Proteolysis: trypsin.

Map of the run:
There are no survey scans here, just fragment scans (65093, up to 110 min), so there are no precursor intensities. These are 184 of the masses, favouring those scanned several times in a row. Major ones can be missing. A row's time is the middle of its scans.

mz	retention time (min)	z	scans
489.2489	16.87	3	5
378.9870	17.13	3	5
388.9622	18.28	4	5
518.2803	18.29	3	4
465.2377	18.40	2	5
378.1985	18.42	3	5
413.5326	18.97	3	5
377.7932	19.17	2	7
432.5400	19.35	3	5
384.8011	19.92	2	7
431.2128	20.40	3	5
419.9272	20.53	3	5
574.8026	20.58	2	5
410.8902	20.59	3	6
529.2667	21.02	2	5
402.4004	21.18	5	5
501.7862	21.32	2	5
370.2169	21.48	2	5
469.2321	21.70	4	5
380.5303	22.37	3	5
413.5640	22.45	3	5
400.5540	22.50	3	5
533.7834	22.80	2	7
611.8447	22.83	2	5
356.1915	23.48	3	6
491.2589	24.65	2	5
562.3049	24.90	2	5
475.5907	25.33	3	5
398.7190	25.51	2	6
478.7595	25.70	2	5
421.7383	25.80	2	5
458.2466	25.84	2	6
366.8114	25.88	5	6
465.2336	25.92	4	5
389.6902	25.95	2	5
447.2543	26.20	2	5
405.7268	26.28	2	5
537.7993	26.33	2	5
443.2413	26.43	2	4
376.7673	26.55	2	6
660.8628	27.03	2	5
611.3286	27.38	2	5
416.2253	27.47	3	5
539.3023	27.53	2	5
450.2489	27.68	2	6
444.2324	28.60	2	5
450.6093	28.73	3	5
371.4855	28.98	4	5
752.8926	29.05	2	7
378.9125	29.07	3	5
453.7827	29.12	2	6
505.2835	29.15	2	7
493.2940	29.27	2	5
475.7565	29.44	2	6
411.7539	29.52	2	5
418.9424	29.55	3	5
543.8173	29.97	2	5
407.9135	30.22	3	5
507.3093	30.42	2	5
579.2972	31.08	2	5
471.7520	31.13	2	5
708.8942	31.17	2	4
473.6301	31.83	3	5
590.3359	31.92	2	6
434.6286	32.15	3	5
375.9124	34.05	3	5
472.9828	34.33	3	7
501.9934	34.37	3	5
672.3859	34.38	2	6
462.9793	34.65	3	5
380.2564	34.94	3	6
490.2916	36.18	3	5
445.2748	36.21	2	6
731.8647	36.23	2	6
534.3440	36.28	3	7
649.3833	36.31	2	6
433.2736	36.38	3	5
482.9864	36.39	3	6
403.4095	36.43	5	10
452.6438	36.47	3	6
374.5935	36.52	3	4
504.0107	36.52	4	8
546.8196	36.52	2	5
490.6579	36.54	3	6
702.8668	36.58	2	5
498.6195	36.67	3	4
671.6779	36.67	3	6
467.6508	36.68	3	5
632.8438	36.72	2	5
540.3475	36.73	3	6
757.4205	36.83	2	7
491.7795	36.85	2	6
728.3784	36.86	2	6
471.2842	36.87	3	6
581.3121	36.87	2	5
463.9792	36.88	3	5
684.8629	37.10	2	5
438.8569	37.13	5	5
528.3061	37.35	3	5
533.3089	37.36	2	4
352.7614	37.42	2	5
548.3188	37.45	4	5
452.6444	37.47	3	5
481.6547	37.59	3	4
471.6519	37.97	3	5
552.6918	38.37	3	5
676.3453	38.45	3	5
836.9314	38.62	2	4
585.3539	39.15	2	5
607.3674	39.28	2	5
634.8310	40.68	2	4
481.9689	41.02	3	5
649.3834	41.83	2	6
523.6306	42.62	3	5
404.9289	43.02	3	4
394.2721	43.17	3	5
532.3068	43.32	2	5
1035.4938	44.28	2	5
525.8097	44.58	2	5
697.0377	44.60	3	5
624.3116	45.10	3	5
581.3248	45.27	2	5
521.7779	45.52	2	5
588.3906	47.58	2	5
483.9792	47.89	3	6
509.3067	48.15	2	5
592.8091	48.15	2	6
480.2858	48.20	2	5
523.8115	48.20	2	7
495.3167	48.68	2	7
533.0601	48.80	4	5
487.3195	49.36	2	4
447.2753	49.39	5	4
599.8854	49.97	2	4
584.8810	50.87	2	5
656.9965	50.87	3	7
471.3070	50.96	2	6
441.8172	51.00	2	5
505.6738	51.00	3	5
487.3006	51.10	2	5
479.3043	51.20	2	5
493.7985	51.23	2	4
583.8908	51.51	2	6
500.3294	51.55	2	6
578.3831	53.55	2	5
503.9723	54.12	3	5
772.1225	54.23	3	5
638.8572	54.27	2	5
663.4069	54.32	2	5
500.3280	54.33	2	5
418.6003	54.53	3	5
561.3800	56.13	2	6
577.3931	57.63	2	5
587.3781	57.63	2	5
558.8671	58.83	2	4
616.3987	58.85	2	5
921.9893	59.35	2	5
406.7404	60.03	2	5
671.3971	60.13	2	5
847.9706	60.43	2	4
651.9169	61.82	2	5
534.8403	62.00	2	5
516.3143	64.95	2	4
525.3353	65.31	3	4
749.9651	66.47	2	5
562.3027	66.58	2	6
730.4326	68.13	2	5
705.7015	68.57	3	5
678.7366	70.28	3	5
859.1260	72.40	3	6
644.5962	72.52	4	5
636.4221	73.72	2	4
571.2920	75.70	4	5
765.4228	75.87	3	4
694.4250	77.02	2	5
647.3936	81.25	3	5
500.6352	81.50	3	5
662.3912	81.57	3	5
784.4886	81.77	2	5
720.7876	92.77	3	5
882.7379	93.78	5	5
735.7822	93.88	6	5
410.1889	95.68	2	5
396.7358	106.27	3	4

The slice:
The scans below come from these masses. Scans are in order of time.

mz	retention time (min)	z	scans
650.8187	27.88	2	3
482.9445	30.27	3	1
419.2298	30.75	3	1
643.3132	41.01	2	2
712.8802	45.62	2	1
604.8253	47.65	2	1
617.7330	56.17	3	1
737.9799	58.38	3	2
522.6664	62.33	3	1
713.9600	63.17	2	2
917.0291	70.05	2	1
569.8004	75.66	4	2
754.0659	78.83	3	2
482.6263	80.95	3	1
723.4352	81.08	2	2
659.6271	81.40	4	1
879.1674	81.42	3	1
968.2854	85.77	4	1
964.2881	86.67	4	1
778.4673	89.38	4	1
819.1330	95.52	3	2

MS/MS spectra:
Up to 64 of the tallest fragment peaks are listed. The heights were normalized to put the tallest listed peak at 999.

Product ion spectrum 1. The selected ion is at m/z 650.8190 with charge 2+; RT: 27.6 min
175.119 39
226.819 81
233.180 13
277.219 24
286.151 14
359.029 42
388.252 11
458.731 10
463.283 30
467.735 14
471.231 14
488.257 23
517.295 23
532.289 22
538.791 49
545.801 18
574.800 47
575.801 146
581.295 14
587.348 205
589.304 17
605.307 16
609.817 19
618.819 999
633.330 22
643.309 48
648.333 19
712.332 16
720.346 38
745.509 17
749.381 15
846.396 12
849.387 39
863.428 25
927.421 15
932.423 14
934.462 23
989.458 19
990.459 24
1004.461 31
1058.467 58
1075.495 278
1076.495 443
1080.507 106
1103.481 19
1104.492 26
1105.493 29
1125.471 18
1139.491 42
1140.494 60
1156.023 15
Interpreted peaks: {"175.119": "y1", "488.257": "y4", "589.304": "y5", "720.346": "y6", "849.387": "y7", "581.295": "b2", "712.332": "b3", "927.421": "b5", "286.151": "y2-17", "471.231": "y4-17", "517.295": "b2-64", "648.333": "b3-64", "749.381": "b4-64", "863.428": "b5-64", "934.462": "b6-64", "618.819": "precursor-64(2+)"}
Rank 1: [TMTpro]-M[Oxidation]EMTNAQR, probability 90%

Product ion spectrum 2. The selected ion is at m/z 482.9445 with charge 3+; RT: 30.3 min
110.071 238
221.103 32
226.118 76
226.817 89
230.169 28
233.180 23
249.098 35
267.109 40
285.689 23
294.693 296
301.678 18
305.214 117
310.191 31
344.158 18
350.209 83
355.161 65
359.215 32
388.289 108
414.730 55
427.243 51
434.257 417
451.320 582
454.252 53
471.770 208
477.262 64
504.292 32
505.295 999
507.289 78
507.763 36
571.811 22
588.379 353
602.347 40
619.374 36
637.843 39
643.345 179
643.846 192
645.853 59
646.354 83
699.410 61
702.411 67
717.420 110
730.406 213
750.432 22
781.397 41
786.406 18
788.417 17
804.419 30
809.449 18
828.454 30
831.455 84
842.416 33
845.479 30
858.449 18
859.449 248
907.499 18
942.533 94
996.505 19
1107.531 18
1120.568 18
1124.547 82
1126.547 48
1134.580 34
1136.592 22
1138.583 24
Interpreted peaks: {"451.320": "y1", "588.379": "y2", "294.693": "y2(2+)", "717.420": "y3", "359.215": "y3(2+)", "845.479": "y4", "942.533": "y5", "471.770": "y5(2+)", "507.289": "y6(2+)", "434.257": "b1", "505.295": "b2", "602.347": "b3", "730.406": "b4", "859.449": "b5", "996.505": "b6", "699.410": "y3-18", "350.209": "y3-18(2+)", "828.454": "y4-17", "414.730": "y4-17(2+)", "842.416": "b5-17", "702.411": "a4", "831.455": "a5", "226.118": "internal-PQ", "249.098": "internal-EH-18", "267.109": "internal-EH", "355.161": "internal-PQE", "110.071": "immonium H", "305.214": "intact tag"}
Rank 1: [TMTpro]-EAPQEHK[TMTpro], probability 99%

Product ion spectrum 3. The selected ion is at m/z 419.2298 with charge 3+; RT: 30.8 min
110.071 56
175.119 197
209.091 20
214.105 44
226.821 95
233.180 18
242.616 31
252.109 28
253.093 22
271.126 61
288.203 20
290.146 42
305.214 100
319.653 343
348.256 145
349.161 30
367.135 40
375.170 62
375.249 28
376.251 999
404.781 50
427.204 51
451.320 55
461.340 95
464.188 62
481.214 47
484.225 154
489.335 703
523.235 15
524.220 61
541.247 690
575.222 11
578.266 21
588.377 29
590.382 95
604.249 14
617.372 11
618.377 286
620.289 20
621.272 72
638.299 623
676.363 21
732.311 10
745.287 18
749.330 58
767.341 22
Interpreted peaks: {"175.119": "y1", "290.146": "y2", "427.204": "y3", "214.105": "y3(2+)", "484.225": "y4", "242.616": "y4(2+)", "541.247": "y5", "271.126": "y5(2+)", "638.299": "y6", "319.653": "y6(2+)", "767.341": "y7", "376.251": "b1", "489.335": "b2", "618.377": "b3", "523.235": "y5-18", "524.220": "y5-17", "620.289": "y6-18", "621.272": "y6-17", "749.330": "y7-18", "375.170": "y7-18(2+)", "348.256": "a1", "461.340": "a2", "590.382": "a3", "252.109": "internal-GGH", "253.093": "internal-HD", "349.161": "internal-PGGH", "367.135": "internal-GGHD", "464.188": "internal-PGGHD", "110.071": "immonium H", "305.214": "intact tag"}
Rank 1: [TMTpro]-ALEPGGHDR, probability 99%

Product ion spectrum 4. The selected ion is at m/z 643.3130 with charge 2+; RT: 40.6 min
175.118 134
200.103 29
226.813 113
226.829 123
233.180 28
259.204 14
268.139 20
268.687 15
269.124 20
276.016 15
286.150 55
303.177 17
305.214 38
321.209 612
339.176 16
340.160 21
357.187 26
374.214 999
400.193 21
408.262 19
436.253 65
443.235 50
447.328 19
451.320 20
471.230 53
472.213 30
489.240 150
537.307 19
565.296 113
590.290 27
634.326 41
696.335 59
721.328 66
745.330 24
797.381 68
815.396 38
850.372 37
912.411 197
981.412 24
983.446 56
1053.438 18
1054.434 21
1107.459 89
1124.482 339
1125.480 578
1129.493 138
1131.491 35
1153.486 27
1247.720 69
Interpreted peaks: {"175.118": "y1", "303.177": "y2", "374.214": "y3", "489.240": "y4", "590.290": "y5", "721.328": "y6", "850.372": "y7", "436.253": "b1", "565.296": "b2", "696.335": "b3", "797.381": "b4", "912.411": "b5", "983.446": "b6", "286.150": "y2-17", "357.187": "y3-17", "471.230": "y4-18", "472.213": "y4-17", "408.262": "a1", "537.307": "a2", "200.103": "internal-AQ", "305.214": "intact tag"}
Rank 1: [TMTpro]-MEMTN[Deamidated]AQR, probability 99%

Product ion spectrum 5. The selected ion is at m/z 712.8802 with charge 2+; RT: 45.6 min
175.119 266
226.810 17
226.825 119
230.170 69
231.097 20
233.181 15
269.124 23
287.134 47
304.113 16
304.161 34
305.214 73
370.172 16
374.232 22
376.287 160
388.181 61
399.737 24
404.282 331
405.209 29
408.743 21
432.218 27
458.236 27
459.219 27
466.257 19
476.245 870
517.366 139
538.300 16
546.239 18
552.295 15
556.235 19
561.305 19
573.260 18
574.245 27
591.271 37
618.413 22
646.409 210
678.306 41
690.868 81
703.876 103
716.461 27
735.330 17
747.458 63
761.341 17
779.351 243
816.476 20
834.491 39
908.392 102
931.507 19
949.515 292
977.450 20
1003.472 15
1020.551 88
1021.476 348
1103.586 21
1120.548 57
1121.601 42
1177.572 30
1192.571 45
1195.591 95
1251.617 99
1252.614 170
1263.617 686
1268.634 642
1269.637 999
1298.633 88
Interpreted peaks: {"175.119": "y1", "304.161": "y2", "405.209": "y3", "476.245": "y4", "591.271": "y5", "678.306": "y6", "779.351": "y7", "908.392": "y8", "1021.476": "y9", "404.282": "b1", "517.366": "b2", "646.409": "b3", "747.458": "b4", "834.491": "b5", "949.515": "b6", "1020.551": "b7", "1121.601": "b8", "287.134": "y2-17", "388.181": "y3-17", "458.236": "y4-18", "459.219": "y4-17", "573.260": "y5-18", "574.245": "y5-17", "761.341": "y7-18", "1003.472": "y9-18", "816.476": "b5-18", "931.507": "b6-18", "1103.586": "b8-18", "376.287": "a1", "618.413": "a3", "703.876": "precursor-18(2+)", "231.097": "internal-ET", "304.113": "internal-TSD", "305.214": "intact tag"}
Rank 1: [TMTpro]-VLETSDATER, probability 99%

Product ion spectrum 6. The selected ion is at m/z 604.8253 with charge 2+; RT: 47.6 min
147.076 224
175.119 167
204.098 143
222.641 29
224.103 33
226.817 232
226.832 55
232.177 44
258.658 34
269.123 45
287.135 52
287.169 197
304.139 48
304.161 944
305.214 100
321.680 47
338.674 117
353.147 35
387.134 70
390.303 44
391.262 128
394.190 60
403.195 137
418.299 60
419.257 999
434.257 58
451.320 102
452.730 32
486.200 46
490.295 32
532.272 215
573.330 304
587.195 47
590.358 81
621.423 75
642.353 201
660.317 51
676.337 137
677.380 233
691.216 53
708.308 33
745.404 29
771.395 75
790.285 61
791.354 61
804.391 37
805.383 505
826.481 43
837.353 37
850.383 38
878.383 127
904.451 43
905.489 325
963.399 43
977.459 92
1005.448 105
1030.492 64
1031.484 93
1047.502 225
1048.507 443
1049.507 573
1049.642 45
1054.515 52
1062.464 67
Interpreted peaks: {"175.119": "y1", "304.161": "y2", "532.272": "y4", "791.354": "y7", "418.299": "b1", "677.380": "b4", "905.489": "b6", "287.135": "y2-17", "390.303": "a1", "305.214": "intact tag"}
Rank 1: [TMTpro]-LSGDLDER, probability 90%

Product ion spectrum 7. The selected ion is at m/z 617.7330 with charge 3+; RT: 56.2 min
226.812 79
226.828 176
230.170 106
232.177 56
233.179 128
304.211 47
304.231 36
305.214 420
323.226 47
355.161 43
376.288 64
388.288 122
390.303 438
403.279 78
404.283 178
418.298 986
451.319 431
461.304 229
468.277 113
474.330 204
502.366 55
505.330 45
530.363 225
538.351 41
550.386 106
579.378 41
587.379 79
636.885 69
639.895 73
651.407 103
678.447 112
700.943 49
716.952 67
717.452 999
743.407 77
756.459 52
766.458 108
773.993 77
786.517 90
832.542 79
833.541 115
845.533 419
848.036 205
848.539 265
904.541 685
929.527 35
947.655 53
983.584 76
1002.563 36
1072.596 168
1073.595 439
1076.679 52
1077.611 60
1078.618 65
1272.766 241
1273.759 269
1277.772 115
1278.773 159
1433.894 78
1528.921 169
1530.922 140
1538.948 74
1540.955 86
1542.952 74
Interpreted peaks: {"451.319": "y1", "550.386": "y2", "678.447": "y3", "904.541": "y5", "1433.894": "y7", "717.452": "y7(2+)", "418.298": "b1", "947.655": "b3", "474.330": "b3(2+)", "587.379": "b5(2+)", "651.407": "b6(2+)", "700.943": "b7(2+)", "390.303": "a1", "355.161": "internal-PEQ", "502.366": "internal-PK[TMTpro]-28", "530.363": "internal-PK[TMTpro]", "756.459": "internal-PK[TMTpro]PE", "983.584": "internal-PK[TMTpro]PEQV", "305.214": "intact tag"}
Rank 1: [TMTpro]-IPK[TMTpro]PEQVK[TMTpro], probability 95%

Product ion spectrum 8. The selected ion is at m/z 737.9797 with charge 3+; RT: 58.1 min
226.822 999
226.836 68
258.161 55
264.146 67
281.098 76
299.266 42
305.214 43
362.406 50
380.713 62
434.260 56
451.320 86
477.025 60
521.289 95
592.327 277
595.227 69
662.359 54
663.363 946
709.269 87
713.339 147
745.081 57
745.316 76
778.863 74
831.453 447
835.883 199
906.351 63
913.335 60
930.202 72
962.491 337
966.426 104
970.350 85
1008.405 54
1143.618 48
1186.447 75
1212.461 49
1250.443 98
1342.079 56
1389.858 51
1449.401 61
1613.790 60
Interpreted peaks: {"281.098": "y2", "1250.443": "y13", "434.260": "b1", "521.289": "b2", "592.327": "b3", "663.363": "b4", "831.453": "b6", "962.491": "b7", "713.339": "b12(2+)", "778.863": "b13(2+)", "835.883": "b15(2+)", "966.426": "b18(2+)", "1186.447": "y13-64", "595.227": "internal-PGHDGM", "305.214": "intact tag"}
Rank 1: [TMTpro]-ESAAPAMPGHDGMGGM[Oxidation]GGMM, probability 75%; [TMTpro]-ESAAPAMPGHDGMGGMGGM[Oxidation]M, probability 15%; [TMTpro]-ESAAPAMPGHDGMGGMGGMM[Oxidation], probability 5%

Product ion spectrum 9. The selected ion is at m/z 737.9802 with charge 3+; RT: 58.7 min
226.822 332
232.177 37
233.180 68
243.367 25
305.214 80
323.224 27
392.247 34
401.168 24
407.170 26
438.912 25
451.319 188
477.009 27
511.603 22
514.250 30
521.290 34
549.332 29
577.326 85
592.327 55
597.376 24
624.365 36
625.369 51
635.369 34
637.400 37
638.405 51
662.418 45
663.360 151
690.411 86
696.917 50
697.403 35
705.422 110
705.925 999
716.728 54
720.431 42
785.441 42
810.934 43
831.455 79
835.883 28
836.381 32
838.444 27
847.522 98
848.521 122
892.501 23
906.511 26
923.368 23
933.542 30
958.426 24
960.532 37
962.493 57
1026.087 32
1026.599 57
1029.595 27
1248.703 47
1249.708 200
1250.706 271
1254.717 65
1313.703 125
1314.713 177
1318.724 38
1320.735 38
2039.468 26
Interpreted peaks: {"521.290": "b2", "592.327": "b3", "663.360": "b4", "831.455": "b6", "962.493": "b7", "835.883": "b15(2+)", "958.426": "b18(2+)", "635.369": "a4", "305.214": "intact tag", "836.381": "b15(2+)+i"}
Rank 1: [TMTpro]-ESAAPAMPGHDGMGGMGGM[Oxidation]M, probability 50%; [TMTpro]-ESAAPAMPGHDGMGGMGGMM[Oxidation], probability 35%; [TMTpro]-ESAAPAMPGHDGMGGM[Oxidation]GGMM, probability 5%

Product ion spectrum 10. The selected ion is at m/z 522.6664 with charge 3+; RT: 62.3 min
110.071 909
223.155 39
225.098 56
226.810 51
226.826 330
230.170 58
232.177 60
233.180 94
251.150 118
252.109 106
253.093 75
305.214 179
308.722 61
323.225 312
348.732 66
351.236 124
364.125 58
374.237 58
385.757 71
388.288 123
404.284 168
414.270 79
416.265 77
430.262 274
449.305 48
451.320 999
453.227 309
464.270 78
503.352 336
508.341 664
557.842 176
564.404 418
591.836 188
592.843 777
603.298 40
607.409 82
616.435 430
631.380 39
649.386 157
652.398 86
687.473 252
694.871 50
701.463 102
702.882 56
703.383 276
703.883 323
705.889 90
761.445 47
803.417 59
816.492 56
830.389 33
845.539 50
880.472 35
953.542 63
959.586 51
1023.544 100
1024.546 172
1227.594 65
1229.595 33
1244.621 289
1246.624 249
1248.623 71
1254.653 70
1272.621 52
Interpreted peaks: {"451.320": "y1", "508.341": "y2", "607.409": "y3", "404.284": "b1", "503.352": "b2", "616.435": "b3", "687.473": "b4", "845.539": "b6", "959.586": "b7", "761.445": "y5-17", "305.214": "intact tag"}
Rank 1: [TMTpro]-VVLATGNVGK[TMTpro], probability 99%

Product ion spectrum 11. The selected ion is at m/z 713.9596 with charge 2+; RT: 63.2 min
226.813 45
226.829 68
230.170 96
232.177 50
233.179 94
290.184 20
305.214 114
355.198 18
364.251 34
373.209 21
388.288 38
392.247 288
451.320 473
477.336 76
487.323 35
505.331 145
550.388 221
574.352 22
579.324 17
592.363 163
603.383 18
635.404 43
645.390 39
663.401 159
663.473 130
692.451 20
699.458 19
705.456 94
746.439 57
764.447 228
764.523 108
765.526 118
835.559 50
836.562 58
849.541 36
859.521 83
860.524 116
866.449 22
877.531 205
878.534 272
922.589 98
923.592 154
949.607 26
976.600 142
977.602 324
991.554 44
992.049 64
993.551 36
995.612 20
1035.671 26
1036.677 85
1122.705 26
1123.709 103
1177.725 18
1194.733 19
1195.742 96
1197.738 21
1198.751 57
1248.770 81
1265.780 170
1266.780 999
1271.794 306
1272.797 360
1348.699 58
Interpreted peaks: {"451.320": "y1", "550.388": "y2", "663.473": "y3", "764.523": "y4", "835.559": "y5", "922.589": "y6", "1035.671": "y7", "392.247": "b1", "505.331": "b2", "592.363": "b3", "663.401": "b4", "764.447": "b5", "877.531": "b6", "976.600": "b7", "487.323": "b2-18", "574.352": "b3-18", "645.390": "b4-18", "746.439": "b5-18", "859.521": "b6-18", "364.251": "a1", "477.336": "a2", "635.404": "a4", "849.541": "a6", "373.209": "internal-ISAT", "305.214": "intact tag"}
Rank 1: [TMTpro]-SISATLVK[TMTpro], probability 99%

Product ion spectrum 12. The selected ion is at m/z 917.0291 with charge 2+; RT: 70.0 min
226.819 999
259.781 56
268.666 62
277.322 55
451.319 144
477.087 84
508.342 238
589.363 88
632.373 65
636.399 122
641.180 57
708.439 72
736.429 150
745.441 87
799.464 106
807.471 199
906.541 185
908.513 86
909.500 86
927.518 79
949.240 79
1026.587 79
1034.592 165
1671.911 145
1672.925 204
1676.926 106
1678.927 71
Interpreted peaks: {"451.319": "y1", "508.342": "y2", "636.399": "y3", "799.464": "y4", "927.518": "y5", "1026.587": "y6", "589.363": "b3", "736.429": "b4", "807.471": "b5", "906.541": "b6", "1034.592": "b7", "708.439": "a4", "908.513": "precursor-17(2+)"}
Rank 1: [TMTpro]-GLNFAVQYQGK[TMTpro], probability 99%

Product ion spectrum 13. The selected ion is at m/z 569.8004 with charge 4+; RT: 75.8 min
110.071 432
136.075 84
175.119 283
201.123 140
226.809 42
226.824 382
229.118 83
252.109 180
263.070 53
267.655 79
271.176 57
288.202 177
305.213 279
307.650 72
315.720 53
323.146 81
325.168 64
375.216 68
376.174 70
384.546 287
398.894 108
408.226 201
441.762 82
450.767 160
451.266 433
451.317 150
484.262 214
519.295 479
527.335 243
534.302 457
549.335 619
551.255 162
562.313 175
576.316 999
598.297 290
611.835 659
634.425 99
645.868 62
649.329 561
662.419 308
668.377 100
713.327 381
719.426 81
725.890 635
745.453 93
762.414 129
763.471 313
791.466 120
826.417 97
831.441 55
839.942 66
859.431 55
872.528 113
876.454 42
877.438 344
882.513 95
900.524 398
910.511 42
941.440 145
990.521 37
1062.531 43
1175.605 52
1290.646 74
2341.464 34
Interpreted peaks: {"175.119": "y1", "288.202": "y2", "451.266": "y3", "598.297": "y4", "713.327": "y5", "826.417": "y6", "941.440": "y7", "549.335": "b2", "662.419": "b3", "763.471": "b4", "900.524": "b5", "450.767": "b5(2+)", "519.295": "b6(2+)", "576.316": "b7(2+)", "384.546": "b7(3+)", "611.835": "b8(2+)", "408.226": "b8(3+)", "668.377": "b9(2+)", "725.890": "b10(2+)", "484.262": "b10(3+)", "839.942": "b12(2+)", "271.176": "y2-17", "534.302": "y4-64", "649.329": "y5-64", "762.414": "y6-64", "877.438": "y7-64", "990.521": "y8-64", "1175.605": "y10-64", "745.453": "b4-18", "882.513": "b5-18", "441.762": "b5-18(2+)", "634.425": "a3", "872.528": "a5", "201.123": "internal-LD-28", "229.118": "internal-LD", "252.109": "internal-HN", "263.070": "internal-DM[Oxidation]", "323.146": "internal-HNA", "376.174": "internal-THH", "110.071": "immonium H", "136.075": "immonium Y", "305.213": "intact tag"}
Rank 1: [TMTpro]-PFITHHNALDLDM[Oxidation]YLR, probability 99%

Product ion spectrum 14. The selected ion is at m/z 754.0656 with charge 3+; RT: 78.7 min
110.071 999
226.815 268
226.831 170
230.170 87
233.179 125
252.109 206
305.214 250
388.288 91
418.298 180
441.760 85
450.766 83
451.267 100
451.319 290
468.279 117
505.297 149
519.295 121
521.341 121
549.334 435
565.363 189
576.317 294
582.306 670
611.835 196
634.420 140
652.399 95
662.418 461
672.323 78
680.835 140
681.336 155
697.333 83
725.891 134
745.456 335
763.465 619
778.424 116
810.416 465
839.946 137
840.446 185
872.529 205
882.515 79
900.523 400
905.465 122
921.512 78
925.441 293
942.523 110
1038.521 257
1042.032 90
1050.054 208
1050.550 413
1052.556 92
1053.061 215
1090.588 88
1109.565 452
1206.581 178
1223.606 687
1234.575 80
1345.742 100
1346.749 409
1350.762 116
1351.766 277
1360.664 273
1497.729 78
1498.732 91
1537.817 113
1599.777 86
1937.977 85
Against scan 13, the neutral mass is about 16.00 Da lighter. Shared peaks include scan 13's b5, b5(2+), b6(2+), b7(2+), b8(2+), b10(2+), b12(2+) and y3. Moved by the same mass: that scan's y4 to 582.306, y5 to 697.333, y6 to 810.416, y7 to 925.441.
Interpreted peaks: {"451.267": "y3", "582.306": "y4", "697.333": "y5", "810.416": "y6", "925.441": "y7", "1038.521": "y8", "1109.565": "y9", "1223.606": "y10", "1360.664": "y11", "680.835": "y11(2+)", "1497.729": "y12", "549.334": "b2", "662.418": "b3", "763.465": "b4", "900.523": "b5", "450.766": "b5(2+)", "519.295": "b6(2+)", "576.317": "b7(2+)", "611.835": "b8(2+)", "725.891": "b10(2+)", "839.946": "b12(2+)", "905.465": "b13(2+)", "1206.581": "y10-17", "672.323": "y11-17(2+)", "745.456": "b4-18", "882.515": "b5-18", "441.760": "b5-18(2+)", "521.341": "a2", "634.420": "a3", "872.529": "a5", "252.109": "internal-HN", "110.071": "immonium H", "305.214": "intact tag", "681.336": "y11(2+)+i", "840.446": "b12(2+)+i", "1498.732": "y12+i"}
Rank 1: [TMTpro]-PFITHHNALDLDMYLR, probability 99%

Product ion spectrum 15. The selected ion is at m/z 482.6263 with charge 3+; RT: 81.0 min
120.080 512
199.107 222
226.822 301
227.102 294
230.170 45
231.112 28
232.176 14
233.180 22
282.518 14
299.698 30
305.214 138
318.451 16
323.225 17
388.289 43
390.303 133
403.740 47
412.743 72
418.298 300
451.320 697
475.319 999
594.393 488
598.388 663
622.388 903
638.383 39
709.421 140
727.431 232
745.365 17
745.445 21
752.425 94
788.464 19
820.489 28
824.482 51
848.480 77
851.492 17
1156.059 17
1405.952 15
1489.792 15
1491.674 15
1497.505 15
Interpreted peaks: {"451.320": "y1", "598.388": "y2", "299.698": "y2(2+)", "727.431": "y3", "824.482": "y4", "412.743": "y4(2+)", "418.298": "b1", "475.319": "b2", "622.388": "b3", "848.480": "b5", "709.421": "y3-18", "403.740": "y4-18(2+)", "390.303": "a1", "594.393": "a3", "820.489": "a5", "199.107": "internal-PE-28", "227.102": "internal-PE", "120.080": "immonium F", "305.214": "intact tag"}
Rank 1: [TMTpro]-IGFPEFK[TMTpro], probability 99%

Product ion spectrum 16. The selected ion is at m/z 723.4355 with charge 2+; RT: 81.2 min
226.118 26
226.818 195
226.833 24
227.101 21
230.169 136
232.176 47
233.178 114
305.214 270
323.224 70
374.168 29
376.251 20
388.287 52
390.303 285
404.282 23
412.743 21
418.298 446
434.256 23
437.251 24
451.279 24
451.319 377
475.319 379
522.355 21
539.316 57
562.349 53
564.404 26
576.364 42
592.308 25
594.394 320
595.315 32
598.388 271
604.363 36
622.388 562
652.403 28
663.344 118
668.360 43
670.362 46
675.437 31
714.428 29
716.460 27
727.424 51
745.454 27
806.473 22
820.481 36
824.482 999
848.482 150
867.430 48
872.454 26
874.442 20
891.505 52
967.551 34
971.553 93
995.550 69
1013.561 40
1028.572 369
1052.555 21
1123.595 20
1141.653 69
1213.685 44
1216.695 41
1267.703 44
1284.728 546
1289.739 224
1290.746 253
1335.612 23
The same neutral mass as scan 15, at another charge and at about the same time. Recurring here: that scan's b2, b3, b5, y1, y2, y3, y4 and y4(2+).
Interpreted peaks: {"451.319": "y1", "598.388": "y2", "727.424": "y3", "824.482": "y4", "412.743": "y4(2+)", "971.553": "y5", "1028.572": "y6", "418.298": "b1", "475.319": "b2", "622.388": "b3", "848.482": "b5", "995.550": "b6", "806.473": "y4-18", "390.303": "a1", "594.394": "a3", "967.551": "a6", "714.428": "precursor-18(2+)", "227.101": "internal-PE", "374.168": "internal-FPE", "305.214": "intact tag"}
Rank 1: [TMTpro]-IGFPEFK[TMTpro], probability 99%

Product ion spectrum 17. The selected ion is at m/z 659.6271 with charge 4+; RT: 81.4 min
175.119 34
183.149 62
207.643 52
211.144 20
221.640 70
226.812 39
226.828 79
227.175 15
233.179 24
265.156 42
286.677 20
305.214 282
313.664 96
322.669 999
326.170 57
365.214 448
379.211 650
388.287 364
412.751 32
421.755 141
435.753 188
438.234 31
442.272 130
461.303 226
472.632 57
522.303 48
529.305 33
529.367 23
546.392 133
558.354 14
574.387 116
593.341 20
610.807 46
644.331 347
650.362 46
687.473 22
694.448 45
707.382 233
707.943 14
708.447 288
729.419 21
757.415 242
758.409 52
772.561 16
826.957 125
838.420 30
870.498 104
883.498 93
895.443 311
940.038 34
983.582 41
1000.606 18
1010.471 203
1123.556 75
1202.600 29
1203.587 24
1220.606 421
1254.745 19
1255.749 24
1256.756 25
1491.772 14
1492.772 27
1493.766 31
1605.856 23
Interpreted peaks: {"175.119": "y1", "522.303": "y4", "593.341": "y5", "650.362": "y6", "707.382": "y7", "838.420": "y8", "895.443": "y9", "1010.471": "y10", "1123.556": "y11", "1220.606": "y12", "610.807": "y12(2+)", "826.957": "y13(2+)", "883.498": "y14(2+)", "940.038": "y15(2+)", "442.272": "b1", "221.640": "b1(2+)", "529.305": "b2", "265.156": "b2(2+)", "644.331": "b3", "322.669": "b3(2+)", "757.415": "b4", "379.211": "b4(2+)", "870.498": "b5", "435.753": "b5(2+)", "983.582": "b6", "708.447": "b7(2+)", "472.632": "b7(3+)", "1202.600": "y12-18", "1203.587": "y12-17", "313.664": "b3-18(2+)", "729.419": "a4", "183.149": "internal-PL-28", "211.144": "internal-PL", "227.175": "internal-II", "326.170": "internal-PLD", "546.392": "internal-LK[TMTpro]", "772.561": "internal-IILK[TMTpro]", "305.214": "intact tag"}
Rank 1: [TMTpro]-HSDIILK[TMTpro]PLDGMGGASIFR, probability 99%

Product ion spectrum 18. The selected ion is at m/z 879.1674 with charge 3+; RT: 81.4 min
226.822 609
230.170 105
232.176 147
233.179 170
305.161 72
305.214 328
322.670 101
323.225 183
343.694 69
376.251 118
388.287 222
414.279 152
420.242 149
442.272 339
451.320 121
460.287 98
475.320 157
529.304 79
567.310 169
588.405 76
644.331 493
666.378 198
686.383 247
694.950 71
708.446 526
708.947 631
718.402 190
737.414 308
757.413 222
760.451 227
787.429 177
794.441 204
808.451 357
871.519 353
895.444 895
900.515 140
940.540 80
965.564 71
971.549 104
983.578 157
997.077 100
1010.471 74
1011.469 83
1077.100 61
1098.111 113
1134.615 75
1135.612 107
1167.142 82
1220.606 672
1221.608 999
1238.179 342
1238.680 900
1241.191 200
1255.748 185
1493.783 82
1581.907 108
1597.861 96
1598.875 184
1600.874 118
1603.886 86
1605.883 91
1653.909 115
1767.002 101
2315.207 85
The same neutral mass as scan 17, at another charge and at about the same time. Shared peaks include scan 17's b3, b3(2+), b4, b6, b7(2+), y9, y10 and y12.
Interpreted peaks: {"895.444": "y9", "1010.471": "y10", "1220.606": "y12", "442.272": "b1", "529.304": "b2", "644.331": "b3", "322.670": "b3(2+)", "757.413": "b4", "983.578": "b6", "708.446": "b7(2+)", "305.161": "y2-17", "965.564": "b6-18", "414.279": "a1", "305.214": "intact tag", "708.947": "b7(2+)+i", "1011.469": "y10+i", "1221.608": "y12+i"}
Rank 1: [TMTpro]-HSDIILK[TMTpro]PLDGMGGASIFR, probability 90%

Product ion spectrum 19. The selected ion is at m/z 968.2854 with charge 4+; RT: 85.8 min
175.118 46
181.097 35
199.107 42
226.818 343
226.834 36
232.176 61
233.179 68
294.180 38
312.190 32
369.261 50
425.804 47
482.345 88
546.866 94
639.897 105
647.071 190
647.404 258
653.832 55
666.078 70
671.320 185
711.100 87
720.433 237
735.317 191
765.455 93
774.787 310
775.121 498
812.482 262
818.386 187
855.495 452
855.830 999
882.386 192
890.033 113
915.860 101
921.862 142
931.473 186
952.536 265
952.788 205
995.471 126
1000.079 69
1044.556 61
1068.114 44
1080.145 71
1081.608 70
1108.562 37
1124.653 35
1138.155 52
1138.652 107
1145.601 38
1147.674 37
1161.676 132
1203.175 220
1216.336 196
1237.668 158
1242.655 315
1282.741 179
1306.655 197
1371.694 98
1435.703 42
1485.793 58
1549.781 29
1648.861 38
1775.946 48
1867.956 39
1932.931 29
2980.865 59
Interpreted peaks: {"175.118": "y1", "735.317": "y6", "882.386": "y7", "995.471": "y8", "1108.562": "y9", "1306.655": "y11", "653.832": "y11(2+)", "1435.703": "y12", "369.261": "b1(2+)", "425.804": "b2(2+)", "482.345": "b3(2+)", "546.866": "b4(2+)", "639.897": "b6(2+)", "647.071": "b9(3+)", "666.078": "b10(3+)", "1080.145": "b11(2+)", "720.433": "b11(3+)", "1161.676": "b12(2+)", "774.787": "b12(3+)", "812.482": "b13(3+)", "1282.741": "b14(2+)", "855.495": "b14(3+)", "671.320": "y6-64", "818.386": "y7-64", "931.473": "y8-64", "1044.556": "y9-64", "1145.601": "y10-64", "1242.655": "y11-64", "1371.694": "y12-64", "294.180": "internal-PTI-18", "312.190": "internal-PTI", "647.404": "b9(3+)+i", "775.121": "b12(3+)+i", "855.830": "b14(3+)+i"}
Rank 1: [TMTpro]-K[TMTpro]LLEGELK[TMTpro]DGYYLEPTILFGQNNM[Oxidation]R, probability 99%

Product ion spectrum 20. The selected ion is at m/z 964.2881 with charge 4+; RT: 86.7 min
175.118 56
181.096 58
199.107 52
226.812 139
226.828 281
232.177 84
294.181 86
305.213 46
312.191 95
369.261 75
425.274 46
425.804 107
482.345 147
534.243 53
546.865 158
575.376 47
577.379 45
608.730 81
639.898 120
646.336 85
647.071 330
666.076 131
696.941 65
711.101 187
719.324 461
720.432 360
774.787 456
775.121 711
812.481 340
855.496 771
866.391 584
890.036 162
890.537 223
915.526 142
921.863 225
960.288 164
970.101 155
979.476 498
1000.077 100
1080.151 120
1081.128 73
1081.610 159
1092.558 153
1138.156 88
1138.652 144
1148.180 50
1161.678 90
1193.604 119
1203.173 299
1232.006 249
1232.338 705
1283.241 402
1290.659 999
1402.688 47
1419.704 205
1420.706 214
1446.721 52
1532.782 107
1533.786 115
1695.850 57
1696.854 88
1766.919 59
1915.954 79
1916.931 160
Against scan 19, the neutral mass is about 15.99 Da lighter. Recurring here: scan 19's b10(3+), b11(2+), b11(3+), b12(2+), b12(3+), b13(3+), b14(3+) and y1. Shifted by that mass: that scan's y6 to 719.324, y7 to 866.391, y8 to 979.476, y9 to 1092.558, y11 to 1290.659.
Interpreted peaks: {"175.118": "y1", "534.243": "y4", "719.324": "y6", "866.391": "y7", "979.476": "y8", "1092.558": "y9", "1193.604": "y10", "1290.659": "y11", "1419.704": "y12", "1532.782": "y13", "1695.850": "y14", "369.261": "b1(2+)", "425.804": "b2(2+)", "482.345": "b3(2+)", "546.865": "b4(2+)", "575.376": "b5(2+)", "639.898": "b6(2+)", "608.730": "b8(3+)", "970.101": "b9(2+)", "647.071": "b9(3+)", "666.076": "b10(3+)", "1080.151": "b11(2+)", "720.432": "b11(3+)", "1161.678": "b12(2+)", "774.787": "b12(3+)", "812.481": "b13(3+)", "855.496": "b14(3+)", "181.096": "internal-PT-18", "199.107": "internal-PT", "294.181": "internal-PTI-18", "312.191": "internal-PTI", "425.274": "internal-PTIL", "305.213": "intact tag", "775.121": "b12(3+)+i", "1420.706": "y12+i", "1533.786": "y13+i", "1696.854": "y14+i"}
Rank 1: [TMTpro]-K[TMTpro]LLEGELK[TMTpro]DGYYLEPTILFGQNNMR, probability 99%

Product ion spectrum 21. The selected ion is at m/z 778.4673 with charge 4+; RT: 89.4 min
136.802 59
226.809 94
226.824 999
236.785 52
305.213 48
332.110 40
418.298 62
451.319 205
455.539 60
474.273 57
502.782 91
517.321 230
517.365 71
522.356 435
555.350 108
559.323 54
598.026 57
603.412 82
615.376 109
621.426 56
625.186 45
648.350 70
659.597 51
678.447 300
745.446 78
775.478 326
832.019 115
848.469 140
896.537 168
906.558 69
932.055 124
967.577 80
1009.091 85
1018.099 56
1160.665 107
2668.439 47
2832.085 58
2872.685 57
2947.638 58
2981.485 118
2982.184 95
Interpreted peaks: {"451.319": "y1", "522.356": "y2", "621.426": "y3", "678.447": "y4", "906.558": "y6", "517.365": "b2", "848.469": "b5", "775.478": "b9(2+)", "832.019": "b10(2+)", "896.537": "b11(2+)", "932.055": "b12(2+)", "967.577": "b13(2+)", "1018.099": "b14(2+)", "1160.665": "b17(2+)", "603.412": "y3-18", "1009.091": "b14-18(2+)", "332.110": "internal-SED", "305.213": "intact tag"}
Rank 1: [TMTpro]-VISEDVGLK[TMTpro]LEAATVADLGVAK[TMTpro], probability 98%

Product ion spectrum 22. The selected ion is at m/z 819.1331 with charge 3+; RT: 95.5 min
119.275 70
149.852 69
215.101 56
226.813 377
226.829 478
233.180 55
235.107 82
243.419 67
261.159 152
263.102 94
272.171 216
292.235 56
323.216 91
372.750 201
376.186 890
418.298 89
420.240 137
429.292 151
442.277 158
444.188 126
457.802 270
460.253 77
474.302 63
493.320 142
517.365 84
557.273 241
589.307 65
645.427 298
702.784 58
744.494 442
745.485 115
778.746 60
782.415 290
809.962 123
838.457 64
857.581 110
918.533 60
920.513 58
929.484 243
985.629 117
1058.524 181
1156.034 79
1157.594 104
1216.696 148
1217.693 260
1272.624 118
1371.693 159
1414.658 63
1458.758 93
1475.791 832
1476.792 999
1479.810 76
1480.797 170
Interpreted peaks: {"272.171": "y2", "442.277": "y4", "782.415": "y7", "929.484": "y8", "1058.524": "y9", "1157.594": "y10", "1272.624": "y11", "1371.693": "y12", "418.298": "b1", "517.365": "b2", "645.427": "b3", "744.494": "b4", "857.581": "b5", "985.629": "b7", "376.186": "internal-VEF"}
Rank 1: [TMTpro]-IVQVIGAVVDVEFPQDAVPR, probability 99%

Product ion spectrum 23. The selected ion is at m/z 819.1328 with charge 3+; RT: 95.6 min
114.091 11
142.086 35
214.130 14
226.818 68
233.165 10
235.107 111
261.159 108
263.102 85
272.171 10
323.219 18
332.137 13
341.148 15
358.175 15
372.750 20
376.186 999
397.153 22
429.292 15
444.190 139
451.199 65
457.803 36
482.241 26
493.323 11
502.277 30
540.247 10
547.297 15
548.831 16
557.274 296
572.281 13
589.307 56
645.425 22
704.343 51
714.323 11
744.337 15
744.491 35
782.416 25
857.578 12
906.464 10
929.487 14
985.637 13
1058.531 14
Same precursor as scan 22 and at about the same time. The peaks in common include that scan's b3, b4, b5, b7, y2, y7, y8 and y9.
Interpreted peaks: {"272.171": "y2", "782.416": "y7", "929.487": "y8", "1058.531": "y9", "645.425": "b3", "744.491": "b4", "857.578": "b5", "985.637": "b7"}
Rank 1: [TMTpro]-IVQVIGAVVDVEFPQDAVPR, probability 90%

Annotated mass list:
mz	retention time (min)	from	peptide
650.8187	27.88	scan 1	[TMTpro]-M[Oxidation]EMTNAQR
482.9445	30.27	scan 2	[TMTpro]-EAPQEHK[TMTpro]
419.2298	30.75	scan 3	[TMTpro]-ALEPGGHDR
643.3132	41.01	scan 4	[TMTpro]-MEMTN[Deamidated]AQR
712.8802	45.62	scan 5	[TMTpro]-VLETSDATER
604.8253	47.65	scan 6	[TMTpro]-LSGDLDER
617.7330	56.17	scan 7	[TMTpro]-IPK[TMTpro]PEQVK[TMTpro]
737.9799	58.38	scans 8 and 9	[TMTpro]-ESAAPAMPGHDGMGGM[Oxidation]GGMM (site uncertain)
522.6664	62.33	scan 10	[TMTpro]-VVLATGNVGK[TMTpro]
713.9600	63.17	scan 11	[TMTpro]-SISATLVK[TMTpro]
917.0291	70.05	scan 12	[TMTpro]-GLNFAVQYQGK[TMTpro]
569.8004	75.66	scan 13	[TMTpro]-PFITHHNALDLDM[Oxidation]YLR
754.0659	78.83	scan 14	[TMTpro]-PFITHHNALDLDMYLR
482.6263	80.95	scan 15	[TMTpro]-IGFPEFK[TMTpro]
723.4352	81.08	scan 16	[TMTpro]-IGFPEFK[TMTpro]
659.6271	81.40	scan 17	[TMTpro]-HSDIILK[TMTpro]PLDGMGGASIFR
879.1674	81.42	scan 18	[TMTpro]-HSDIILK[TMTpro]PLDGMGGASIFR
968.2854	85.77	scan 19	[TMTpro]-K[TMTpro]LLEGELK[TMTpro]DGYYLEPTILFGQNNM[Oxidation]R
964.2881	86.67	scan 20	[TMTpro]-K[TMTpro]LLEGELK[TMTpro]DGYYLEPTILFGQNNMR
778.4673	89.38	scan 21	[TMTpro]-VISEDVGLK[TMTpro]LEAATVADLGVAK[TMTpro]
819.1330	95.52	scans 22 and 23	[TMTpro]-IVQVIGAVVDVEFPQDAVPR